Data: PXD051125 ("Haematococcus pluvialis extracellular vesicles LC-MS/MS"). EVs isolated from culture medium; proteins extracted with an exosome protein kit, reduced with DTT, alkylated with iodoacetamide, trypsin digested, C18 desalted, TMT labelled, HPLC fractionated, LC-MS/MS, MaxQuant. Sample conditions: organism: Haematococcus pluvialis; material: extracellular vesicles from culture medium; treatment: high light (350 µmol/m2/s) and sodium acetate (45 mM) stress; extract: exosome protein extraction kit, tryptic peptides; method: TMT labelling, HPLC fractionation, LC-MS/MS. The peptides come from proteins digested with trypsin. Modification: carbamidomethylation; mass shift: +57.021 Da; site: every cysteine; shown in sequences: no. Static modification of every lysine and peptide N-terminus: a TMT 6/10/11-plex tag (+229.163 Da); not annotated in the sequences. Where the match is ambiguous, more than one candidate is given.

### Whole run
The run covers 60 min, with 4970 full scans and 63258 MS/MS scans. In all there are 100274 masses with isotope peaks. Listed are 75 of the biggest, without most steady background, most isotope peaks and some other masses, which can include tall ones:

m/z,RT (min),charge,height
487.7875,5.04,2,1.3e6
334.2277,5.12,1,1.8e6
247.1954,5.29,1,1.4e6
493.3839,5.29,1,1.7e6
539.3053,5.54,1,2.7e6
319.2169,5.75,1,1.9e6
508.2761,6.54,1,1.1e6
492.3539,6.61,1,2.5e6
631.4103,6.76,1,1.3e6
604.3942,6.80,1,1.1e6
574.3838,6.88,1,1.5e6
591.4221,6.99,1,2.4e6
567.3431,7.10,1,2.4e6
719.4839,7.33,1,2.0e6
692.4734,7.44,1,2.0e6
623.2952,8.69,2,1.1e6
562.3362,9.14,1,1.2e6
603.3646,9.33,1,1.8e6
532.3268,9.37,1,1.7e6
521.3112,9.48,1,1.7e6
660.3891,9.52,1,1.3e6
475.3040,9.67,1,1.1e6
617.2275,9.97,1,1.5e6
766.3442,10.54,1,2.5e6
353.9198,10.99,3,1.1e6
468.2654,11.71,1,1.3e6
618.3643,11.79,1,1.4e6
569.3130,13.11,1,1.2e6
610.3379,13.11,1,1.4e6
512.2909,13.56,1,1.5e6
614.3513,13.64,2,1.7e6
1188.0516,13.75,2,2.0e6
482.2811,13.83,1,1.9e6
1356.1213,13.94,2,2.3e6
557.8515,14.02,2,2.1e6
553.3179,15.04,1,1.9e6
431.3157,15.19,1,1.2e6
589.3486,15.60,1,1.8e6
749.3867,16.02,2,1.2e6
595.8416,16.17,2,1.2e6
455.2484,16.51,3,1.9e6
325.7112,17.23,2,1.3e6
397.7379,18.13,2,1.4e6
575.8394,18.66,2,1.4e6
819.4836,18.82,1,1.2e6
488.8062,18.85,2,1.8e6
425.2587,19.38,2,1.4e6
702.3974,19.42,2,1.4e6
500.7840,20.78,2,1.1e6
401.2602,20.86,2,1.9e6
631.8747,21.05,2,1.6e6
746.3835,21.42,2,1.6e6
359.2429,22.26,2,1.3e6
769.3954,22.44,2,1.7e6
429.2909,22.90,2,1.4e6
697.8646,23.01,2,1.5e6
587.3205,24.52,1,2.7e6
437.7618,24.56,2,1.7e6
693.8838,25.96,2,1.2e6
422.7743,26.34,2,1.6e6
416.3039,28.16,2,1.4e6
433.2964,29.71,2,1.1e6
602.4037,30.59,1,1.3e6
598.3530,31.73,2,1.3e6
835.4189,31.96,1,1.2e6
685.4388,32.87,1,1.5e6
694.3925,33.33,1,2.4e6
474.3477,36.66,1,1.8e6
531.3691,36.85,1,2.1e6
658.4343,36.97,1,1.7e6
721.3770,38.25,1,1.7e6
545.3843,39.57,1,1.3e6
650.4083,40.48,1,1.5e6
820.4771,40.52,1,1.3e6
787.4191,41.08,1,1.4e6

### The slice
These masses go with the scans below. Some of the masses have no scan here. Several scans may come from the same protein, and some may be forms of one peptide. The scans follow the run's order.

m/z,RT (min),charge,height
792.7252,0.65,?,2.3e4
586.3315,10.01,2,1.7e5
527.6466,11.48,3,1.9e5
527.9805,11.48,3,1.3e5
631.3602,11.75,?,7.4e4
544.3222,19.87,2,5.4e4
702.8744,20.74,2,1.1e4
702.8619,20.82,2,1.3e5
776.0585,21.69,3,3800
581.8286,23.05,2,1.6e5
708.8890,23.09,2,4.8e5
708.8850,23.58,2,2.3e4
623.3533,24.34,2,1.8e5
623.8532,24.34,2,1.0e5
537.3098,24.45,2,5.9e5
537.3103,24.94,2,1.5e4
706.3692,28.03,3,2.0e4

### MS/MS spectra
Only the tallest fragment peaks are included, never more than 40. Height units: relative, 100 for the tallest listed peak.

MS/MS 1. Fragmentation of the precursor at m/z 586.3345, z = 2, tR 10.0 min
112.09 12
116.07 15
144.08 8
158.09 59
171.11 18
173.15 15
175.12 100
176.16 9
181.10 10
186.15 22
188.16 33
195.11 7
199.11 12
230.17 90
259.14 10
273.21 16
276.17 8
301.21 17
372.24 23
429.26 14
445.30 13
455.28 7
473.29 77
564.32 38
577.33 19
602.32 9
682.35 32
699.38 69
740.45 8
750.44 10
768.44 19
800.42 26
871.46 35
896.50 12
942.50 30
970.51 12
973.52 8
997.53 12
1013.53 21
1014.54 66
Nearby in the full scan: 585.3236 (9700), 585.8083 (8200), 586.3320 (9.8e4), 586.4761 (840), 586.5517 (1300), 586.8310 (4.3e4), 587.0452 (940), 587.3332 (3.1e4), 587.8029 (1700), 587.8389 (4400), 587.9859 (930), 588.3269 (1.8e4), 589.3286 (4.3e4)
Peptide call: AATPPTQTR, probability 0.99
What each peak is:
175.12 → y1
230.17 → whole tag
473.29 → b3
699.38 → y6
158.09 → y1-NH3
871.46 → y8
682.35 → y6-NH3
800.42 → y7
372.24 → b2
768.44 → b6
577.33 → precursor-H2O^2
171.11 → int TP-CO
301.21 → b1
273.21 → a1
445.30 → a3
112.09 → imm. R-NH3
896.50 → b7
199.11 → int TP
750.44 → b6-H2O
259.14 → y2-NH3
181.10 → int TP-H2O
602.32 → y5
276.17 → y2
740.45 → a6
455.28 → b3-H2O
195.11 → int PP

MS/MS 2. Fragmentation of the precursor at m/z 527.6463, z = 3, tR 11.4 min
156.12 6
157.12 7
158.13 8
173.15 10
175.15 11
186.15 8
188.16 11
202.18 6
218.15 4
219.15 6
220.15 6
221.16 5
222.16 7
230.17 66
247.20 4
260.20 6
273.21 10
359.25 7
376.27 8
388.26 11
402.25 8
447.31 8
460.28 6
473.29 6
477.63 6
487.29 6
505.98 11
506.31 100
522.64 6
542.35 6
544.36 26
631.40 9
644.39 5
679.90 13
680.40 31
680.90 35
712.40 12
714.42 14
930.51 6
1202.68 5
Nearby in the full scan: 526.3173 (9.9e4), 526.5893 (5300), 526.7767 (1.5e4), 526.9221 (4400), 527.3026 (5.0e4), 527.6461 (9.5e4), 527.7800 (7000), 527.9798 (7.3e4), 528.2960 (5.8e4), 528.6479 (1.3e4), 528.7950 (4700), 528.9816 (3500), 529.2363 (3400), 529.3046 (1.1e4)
Peptide call: KSEM[Oxidation]SPAK, probability 0.90
What each peak is:
506.31 → precursor-CH4SO^3
230.17 → whole tag
544.36 → y3
631.40 → y4
402.25 → b3^2
376.27 → y1
447.31 → y2
930.51 → y7-CH4SO

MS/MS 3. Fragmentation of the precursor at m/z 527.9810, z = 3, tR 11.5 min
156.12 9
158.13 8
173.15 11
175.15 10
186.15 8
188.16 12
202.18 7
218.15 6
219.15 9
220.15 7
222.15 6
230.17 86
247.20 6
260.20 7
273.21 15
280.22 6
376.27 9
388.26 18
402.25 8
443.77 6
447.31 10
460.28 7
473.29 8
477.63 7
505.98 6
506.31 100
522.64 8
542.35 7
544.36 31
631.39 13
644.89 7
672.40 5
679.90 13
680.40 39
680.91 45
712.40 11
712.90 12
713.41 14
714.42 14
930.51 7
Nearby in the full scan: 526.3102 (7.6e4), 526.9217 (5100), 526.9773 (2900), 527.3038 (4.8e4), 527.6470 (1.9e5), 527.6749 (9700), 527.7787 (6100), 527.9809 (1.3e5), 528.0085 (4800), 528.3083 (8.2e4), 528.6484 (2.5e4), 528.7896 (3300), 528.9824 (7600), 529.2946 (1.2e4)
Peptide call: KSEM[Oxidation]SPAK at M+1, probability 0.85
What each peak is:
506.31 → precursor-CH4SO^3
230.17 → whole tag
544.36 → y3
631.39 → y4
447.31 → y2
376.27 → y1
402.25 → b3^2
930.51 → y7-CH4SO

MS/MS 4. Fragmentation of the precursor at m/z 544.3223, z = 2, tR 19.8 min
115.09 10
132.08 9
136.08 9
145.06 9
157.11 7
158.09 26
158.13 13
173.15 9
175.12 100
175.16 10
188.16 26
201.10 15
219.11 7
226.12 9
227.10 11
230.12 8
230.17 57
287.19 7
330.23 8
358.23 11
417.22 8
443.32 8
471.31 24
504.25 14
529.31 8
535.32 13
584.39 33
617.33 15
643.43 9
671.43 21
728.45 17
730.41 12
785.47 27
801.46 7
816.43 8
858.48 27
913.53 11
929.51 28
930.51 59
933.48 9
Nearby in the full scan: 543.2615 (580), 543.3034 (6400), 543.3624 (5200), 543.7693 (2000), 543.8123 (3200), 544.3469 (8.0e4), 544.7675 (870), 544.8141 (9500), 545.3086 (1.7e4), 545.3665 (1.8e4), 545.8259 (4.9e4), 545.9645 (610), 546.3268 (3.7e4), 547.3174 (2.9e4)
Peptide call: GALLSGGQR, probability 0.98
What each peak is:
175.12 → y1
230.17 → whole tag
584.39 → b4
785.47 → b7
158.09 → y1-NH3
471.31 → b3
671.43 → b5
728.45 → b6
617.33 → y6
504.25 → y5
535.32 → precursor-H2O^2
730.41 → y7
913.53 → b8
358.23 → b2
643.43 → a5
145.06 → int SG
330.23 → a2
417.22 → y4
443.32 → a3
287.19 → b1
157.11 → y1-H2O
801.46 → y8

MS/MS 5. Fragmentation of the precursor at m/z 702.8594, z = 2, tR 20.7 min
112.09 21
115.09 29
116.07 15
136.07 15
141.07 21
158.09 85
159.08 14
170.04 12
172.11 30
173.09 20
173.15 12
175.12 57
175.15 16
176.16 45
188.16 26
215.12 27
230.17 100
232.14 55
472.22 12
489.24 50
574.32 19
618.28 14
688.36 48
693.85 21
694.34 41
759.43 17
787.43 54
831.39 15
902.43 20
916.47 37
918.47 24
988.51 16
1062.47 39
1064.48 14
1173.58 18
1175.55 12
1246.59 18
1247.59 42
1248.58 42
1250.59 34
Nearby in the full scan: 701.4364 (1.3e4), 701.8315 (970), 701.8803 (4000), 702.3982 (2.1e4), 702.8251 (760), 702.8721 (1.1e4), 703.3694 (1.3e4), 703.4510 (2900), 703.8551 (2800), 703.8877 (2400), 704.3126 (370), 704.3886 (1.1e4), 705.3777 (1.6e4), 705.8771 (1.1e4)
Peptide call: LCANVEAGEGR, probability 0.99
What each peak is:
230.17 → whole tag
158.09 → y1-NH3
175.12 → y1
232.14 → y2
787.43 → b5
489.24 → y5
688.36 → b4
694.34 → precursor-NH3^2
1062.47 → y10
916.47 → b6
215.12 → y2-NH3
112.09 → imm. R-NH3
693.85 → precursor-H2O^2
902.43 → y9
574.32 → b3
1173.58 → b9
759.43 → a5
831.39 → y8
618.28 → y6
472.22 → y5-NH3

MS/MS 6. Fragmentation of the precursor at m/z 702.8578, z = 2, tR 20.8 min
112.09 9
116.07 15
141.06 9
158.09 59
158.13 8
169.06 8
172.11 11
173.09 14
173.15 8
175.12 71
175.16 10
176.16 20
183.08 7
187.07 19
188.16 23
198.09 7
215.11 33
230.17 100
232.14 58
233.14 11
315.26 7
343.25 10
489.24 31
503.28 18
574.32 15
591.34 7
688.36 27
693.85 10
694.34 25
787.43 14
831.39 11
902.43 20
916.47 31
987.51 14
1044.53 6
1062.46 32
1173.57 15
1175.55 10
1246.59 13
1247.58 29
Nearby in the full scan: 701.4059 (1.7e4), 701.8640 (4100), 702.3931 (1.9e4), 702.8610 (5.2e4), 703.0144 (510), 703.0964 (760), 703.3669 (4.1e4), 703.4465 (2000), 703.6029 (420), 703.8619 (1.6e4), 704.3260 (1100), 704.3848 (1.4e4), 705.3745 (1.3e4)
The same precursor as scan 5 and at about the same time. The peaks in common include that scan's b6, b9, y1, y2, y5, y8, y9 and y10.
Peptide call: LCANVEAGEGR, probability 0.99
What each peak is:
230.17 → whole tag
175.12 → y1
158.09 → y1-NH3
232.14 → y2
215.11 → y2-NH3
1062.46 → y10
489.24 → y5
916.47 → b6
688.36 → b4
694.34 → precursor-NH3^2
902.43 → y9
187.07 → int GE
503.28 → b2
574.32 → b3
1173.57 → b9
987.51 → b7
787.43 → b5
831.39 → y8
343.25 → b1
693.85 → precursor-H2O^2
112.09 → imm. R-NH3
169.06 → int GE-H2O
315.26 → a1
1044.53 → b8

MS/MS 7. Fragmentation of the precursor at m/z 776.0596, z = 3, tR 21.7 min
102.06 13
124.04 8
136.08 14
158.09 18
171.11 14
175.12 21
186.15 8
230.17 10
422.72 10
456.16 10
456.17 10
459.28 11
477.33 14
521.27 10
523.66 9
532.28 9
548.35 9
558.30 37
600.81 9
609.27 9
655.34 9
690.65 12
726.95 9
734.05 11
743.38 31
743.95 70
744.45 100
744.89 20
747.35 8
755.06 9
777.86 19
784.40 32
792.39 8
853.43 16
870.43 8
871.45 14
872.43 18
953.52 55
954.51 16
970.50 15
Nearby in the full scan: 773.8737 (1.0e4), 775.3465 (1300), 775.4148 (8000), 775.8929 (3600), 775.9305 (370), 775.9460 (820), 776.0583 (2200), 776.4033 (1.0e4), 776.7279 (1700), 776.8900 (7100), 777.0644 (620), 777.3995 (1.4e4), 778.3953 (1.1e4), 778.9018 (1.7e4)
Peptide call: QEPAESVAGM[Oxidation]QPIGQPASGAR, probability 0.90
What each peak is:
953.52 → y10
558.30 → y6
784.40 → b5
743.38 → y8
175.12 → y1
158.09 → y1-NH3
853.43 → b6-H2O
970.50 → b7
871.45 → b6
102.06 → imm. E
459.28 → a2
230.17 → whole tag
532.28 → y11-H2O^2

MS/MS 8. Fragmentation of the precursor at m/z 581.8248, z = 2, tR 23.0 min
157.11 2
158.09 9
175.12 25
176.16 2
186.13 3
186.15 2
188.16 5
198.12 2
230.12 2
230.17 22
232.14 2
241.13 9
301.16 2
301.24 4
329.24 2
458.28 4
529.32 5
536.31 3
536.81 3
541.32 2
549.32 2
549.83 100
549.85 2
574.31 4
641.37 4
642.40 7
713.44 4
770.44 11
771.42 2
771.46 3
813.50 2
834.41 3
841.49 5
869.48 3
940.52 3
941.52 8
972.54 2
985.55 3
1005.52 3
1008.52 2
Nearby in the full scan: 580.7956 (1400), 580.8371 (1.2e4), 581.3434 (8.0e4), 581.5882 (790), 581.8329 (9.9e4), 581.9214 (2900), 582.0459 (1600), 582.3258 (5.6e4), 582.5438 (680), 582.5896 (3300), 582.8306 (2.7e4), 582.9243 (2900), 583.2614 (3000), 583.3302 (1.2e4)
Peptide call: VEALAGAM[Oxidation]R, probability 0.90
What each peak is:
549.83 → precursor-CH4SO^2
175.12 → y1
230.17 → whole tag
158.09 → y1-NH3
642.40 → b4
841.49 → b7
529.32 → b3
713.44 → b5
458.28 → b2
301.24 → a1
641.37 → y7-CH4SO
834.41 → y8
157.11 → y1-H2O
813.50 → a7
329.24 → b1

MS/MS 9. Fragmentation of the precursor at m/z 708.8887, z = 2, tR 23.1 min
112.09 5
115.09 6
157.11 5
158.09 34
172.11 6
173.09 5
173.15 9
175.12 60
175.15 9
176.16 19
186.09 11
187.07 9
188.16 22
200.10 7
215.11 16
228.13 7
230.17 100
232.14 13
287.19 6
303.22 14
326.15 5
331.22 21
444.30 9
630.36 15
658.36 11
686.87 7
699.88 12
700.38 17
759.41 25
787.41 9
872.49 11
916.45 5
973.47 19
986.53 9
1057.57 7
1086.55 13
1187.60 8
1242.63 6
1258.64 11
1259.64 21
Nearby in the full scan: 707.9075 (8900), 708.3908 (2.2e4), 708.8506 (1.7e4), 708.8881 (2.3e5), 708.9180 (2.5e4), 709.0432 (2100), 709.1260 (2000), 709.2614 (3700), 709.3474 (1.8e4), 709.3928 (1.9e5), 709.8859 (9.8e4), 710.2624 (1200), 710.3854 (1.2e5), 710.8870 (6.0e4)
Peptide call: TIGEELNAQGR, probability 0.99
What each peak is:
230.17 → whole tag
175.12 → y1
158.09 → y1-NH3
759.41 → b5
331.22 → b1
973.47 → y9
700.38 → precursor-H2O^2 iso1
215.11 → y2-NH3
630.36 → b4
303.22 → a1
232.14 → y2
1086.55 → y10
699.88 → precursor-H2O^2
186.09 → int NA
872.49 → b6
658.36 → y6
986.53 → b7
444.30 → b2
787.41 → y7
187.07 → int GE
1057.57 → b8
228.13 → int LN
200.10 → int AQ
172.11 → int AQ-CO
112.09 → imm. R-NH3
916.45 → y8
157.11 → y1-H2O

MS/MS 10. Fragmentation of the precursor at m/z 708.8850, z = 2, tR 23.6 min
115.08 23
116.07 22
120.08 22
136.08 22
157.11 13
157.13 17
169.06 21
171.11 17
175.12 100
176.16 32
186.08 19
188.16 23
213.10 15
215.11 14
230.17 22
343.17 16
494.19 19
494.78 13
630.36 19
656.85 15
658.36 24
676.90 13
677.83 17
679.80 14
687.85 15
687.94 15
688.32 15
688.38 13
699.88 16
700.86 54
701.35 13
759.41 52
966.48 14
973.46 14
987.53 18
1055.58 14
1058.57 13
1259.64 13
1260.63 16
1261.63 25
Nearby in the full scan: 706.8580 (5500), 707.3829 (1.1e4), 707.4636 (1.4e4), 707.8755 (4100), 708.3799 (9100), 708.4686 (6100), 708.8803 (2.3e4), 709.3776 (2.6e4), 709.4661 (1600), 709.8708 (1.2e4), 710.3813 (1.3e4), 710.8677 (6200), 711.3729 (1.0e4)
The same precursor as scan 9. Shared peaks include scan 9's b4, b5, y1, y6 and y9.
Peptide call: TIGEELNAQGR, probability 0.90
What each peak is:
175.12 → y1
759.41 → b5
658.36 → y6
230.17 → whole tag
630.36 → b4
343.17 → y3-NH3
699.88 → precursor-H2O^2
973.46 → y9
215.11 → y2-NH3
157.11 → y1-H2O

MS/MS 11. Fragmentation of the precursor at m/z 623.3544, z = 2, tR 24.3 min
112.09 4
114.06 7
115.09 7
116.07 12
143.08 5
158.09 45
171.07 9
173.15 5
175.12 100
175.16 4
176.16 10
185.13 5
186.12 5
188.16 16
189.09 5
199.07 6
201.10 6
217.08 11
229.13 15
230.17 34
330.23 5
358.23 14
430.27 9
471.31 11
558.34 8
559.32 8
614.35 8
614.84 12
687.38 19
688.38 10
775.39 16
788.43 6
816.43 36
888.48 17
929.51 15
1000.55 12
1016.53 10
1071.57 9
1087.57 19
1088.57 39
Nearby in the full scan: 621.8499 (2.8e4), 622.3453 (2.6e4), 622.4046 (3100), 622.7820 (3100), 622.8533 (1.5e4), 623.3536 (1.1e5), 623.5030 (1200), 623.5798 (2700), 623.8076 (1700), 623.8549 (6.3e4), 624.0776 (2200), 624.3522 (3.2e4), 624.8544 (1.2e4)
Peptide call: QLSEELAAR, probability 0.99
What each peak is:
175.12 → y1
158.09 → y1-NH3
816.43 → b5
230.17 → whole tag
687.38 → b4
888.48 → y8
775.39 → y7
929.51 → b6
229.13 → y2-NH3
358.23 → b1
1000.55 → b7
614.84 → precursor-NH3^2
217.08 → int SE
471.31 → b2
430.27 → y4
558.34 → b3
614.35 → precursor-H2O^2
559.32 → y5
115.09 → int AA-CO
788.43 → a5
199.07 → int SE-H2O
189.09 → int SE-CO
143.08 → int AA
185.13 → int LA
330.23 → a1
112.09 → imm. R-NH3

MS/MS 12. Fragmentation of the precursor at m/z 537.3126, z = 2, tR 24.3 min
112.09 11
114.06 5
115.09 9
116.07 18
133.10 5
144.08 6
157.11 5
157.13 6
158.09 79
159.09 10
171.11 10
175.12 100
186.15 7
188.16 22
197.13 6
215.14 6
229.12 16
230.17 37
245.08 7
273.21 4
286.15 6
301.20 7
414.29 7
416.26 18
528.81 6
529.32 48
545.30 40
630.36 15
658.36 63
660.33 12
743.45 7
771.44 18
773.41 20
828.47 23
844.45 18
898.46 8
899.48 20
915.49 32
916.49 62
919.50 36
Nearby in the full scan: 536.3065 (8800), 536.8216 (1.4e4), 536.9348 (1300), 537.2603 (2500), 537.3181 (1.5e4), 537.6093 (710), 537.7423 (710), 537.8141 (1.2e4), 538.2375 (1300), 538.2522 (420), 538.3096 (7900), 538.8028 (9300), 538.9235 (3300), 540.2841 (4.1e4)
Peptide call: ALDEIGAR, probability 0.99
What each peak is:
175.12 → y1
158.09 → y1-NH3
658.36 → b4
529.32 → b3
545.30 → y5
230.17 → whole tag
828.47 → b6
773.41 → y7
771.44 → b5
416.26 → y4
630.36 → a4
660.33 → y6
112.09 → imm. R-NH3
171.11 → int IG
159.09 → y1-NH3 iso1
414.29 → b2
301.20 → b1
743.45 → a5
245.08 → int DE
286.15 → y3-NH3
157.11 → y1-H2O
273.21 → a1

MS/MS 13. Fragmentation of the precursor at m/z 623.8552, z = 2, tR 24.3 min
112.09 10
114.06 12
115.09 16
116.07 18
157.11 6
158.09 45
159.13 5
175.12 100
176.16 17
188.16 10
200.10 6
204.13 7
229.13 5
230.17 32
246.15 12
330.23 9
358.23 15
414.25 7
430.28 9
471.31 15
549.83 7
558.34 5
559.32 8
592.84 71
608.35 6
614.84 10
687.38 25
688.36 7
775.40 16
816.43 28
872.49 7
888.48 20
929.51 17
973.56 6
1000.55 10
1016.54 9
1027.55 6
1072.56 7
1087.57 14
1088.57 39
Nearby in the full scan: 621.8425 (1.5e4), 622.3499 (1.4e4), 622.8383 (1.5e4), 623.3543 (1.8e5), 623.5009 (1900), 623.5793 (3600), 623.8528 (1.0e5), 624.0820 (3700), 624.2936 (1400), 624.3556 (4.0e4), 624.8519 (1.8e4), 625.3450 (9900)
Peptide call: QLSEELAAR at M+1, probability 0.99
What each peak is:
175.12 → y1
158.09 → y1-NH3
230.17 → whole tag
816.43 → b5
687.38 → b4
888.48 → y8
929.51 → b6
775.40 → y7
358.23 → b1
471.31 → b2
246.15 → y2
112.09 → imm. R-NH3
1000.55 → b7
614.84 → precursor-NH3^2
330.23 → a1
430.28 → y4
559.32 → y5
688.36 → y6
157.11 → y1-H2O
558.34 → b3
229.13 → y2-NH3

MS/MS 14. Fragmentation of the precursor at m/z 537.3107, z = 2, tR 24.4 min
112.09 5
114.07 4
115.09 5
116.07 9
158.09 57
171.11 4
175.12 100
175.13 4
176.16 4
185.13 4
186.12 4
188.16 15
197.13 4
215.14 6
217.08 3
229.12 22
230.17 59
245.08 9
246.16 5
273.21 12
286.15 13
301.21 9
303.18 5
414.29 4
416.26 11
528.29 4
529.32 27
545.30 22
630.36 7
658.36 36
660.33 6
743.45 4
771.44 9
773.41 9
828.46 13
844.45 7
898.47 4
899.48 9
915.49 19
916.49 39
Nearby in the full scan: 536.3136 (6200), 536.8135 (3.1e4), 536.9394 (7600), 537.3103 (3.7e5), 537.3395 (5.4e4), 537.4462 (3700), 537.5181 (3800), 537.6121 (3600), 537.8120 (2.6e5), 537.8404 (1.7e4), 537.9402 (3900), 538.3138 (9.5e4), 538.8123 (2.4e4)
The same precursor as scan 12 and at about the same time. Recurring here: scan 12's b4, b5, b6, y1, y4, y5, y6 and y7.
Peptide call: ALDEIGAR, probability 0.99
What each peak is:
175.12 → y1
230.17 → whole tag
158.09 → y1-NH3
658.36 → b4
529.32 → b3
545.30 → y5
828.46 → b6
286.15 → y3-NH3
273.21 → a1
416.26 → y4
771.44 → b5
773.41 → y7
301.21 → b1
245.08 → int DE
630.36 → a4
660.33 → y6
112.09 → imm. R-NH3
246.16 → y2
303.18 → y3
171.11 → int IG
743.45 → a5
414.29 → b2
217.08 → int DE-CO

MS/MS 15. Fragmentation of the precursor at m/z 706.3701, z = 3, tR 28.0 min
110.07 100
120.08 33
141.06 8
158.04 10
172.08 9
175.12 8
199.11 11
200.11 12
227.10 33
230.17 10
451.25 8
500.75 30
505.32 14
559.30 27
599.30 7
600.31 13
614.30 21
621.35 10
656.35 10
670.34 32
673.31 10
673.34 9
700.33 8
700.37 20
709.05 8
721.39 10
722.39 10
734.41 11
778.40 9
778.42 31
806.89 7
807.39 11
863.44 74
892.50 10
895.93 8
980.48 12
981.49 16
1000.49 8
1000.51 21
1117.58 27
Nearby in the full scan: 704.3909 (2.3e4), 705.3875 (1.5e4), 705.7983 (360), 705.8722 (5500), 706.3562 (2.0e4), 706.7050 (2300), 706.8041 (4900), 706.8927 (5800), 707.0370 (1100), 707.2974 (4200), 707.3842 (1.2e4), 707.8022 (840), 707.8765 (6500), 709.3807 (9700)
Peptide call: VGSNFEHPELGTDEK, probability 0.90
What each peak is:
110.07 → imm. H
863.44 → b6
227.10 → int PE
120.08 → imm. F
670.34 → b10^2
778.42 → y5
500.75 → b7^2
559.30 → y8^2
1117.58 → y8
1000.51 → b7
700.37 → precursor-H2O^3
505.32 → y2
199.11 → int PE-CO
807.39 → b13^2 iso1
734.41 → b5
721.39 → y4
230.17 → whole tag
806.89 → b13^2

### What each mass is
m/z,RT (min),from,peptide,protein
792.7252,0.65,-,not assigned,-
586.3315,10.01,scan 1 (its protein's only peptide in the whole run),AATPPTQTR,Uncharacterized protein (A0A699ZFS7) (rests on one peptide)
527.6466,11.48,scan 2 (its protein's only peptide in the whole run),KSEM[Oxidation]SPAK,Low co2 inducible protein A (A0A699ZWQ0) (rests on one peptide)
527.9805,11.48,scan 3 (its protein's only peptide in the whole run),KSEM[Oxidation]SPAK at M+1,Low co2 inducible protein A (A0A699ZWQ0) (rests on one peptide)
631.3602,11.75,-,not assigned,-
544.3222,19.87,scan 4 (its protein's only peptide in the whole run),GALLSGGQR,Uncharacterized protein (A0A699ZZ51) (rests on one peptide)
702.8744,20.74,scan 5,LCANVEAGEGR,Golgi apparatus protein 1 (A0A699ZWZ7)
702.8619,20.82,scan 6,LCANVEAGEGR,Golgi apparatus protein 1 (A0A699ZWZ7)
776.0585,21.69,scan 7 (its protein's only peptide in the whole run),QEPAESVAGM[Oxidation]QPIGQPASGAR,tRNA_edit domain-containing protein (A0A699ZU06) (rests on one peptide)
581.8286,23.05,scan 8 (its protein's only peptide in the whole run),VEALAGAM[Oxidation]R,Inositol-1-monophosphatase (A0A699YNZ2) (rests on one peptide)
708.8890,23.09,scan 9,TIGEELNAQGR,Syntaxin 6 (A0A6A0AEM2)
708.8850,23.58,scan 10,TIGEELNAQGR,Syntaxin 6 (A0A6A0AEM2)
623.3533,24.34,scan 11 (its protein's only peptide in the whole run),QLSEELAAR,Dehydrogenase/reductase SDR family member 12 (A0A699ZW21) (rests on one peptide)
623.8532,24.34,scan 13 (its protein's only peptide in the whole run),QLSEELAAR at M+1,Dehydrogenase/reductase SDR family member 12 (A0A699ZW21) (rests on one peptide)
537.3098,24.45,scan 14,ALDEIGAR,Syntaxin 6 (A0A6A0AEM2)
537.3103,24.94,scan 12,ALDEIGAR,Syntaxin 6 (A0A6A0AEM2)
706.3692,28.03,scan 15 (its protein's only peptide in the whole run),VGSNFEHPELGTDEK,Uncharacterized protein (A0A699Z901) (rests on one peptide)

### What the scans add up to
- Scans 9, 10, 12 and 14: 2 peptides of Syntaxin 6 (HaLaN_29681, A0A6A0AEM2, Haematococcus lacustris). These scans cover residues 236-243 and 253-263 of its 318 residues.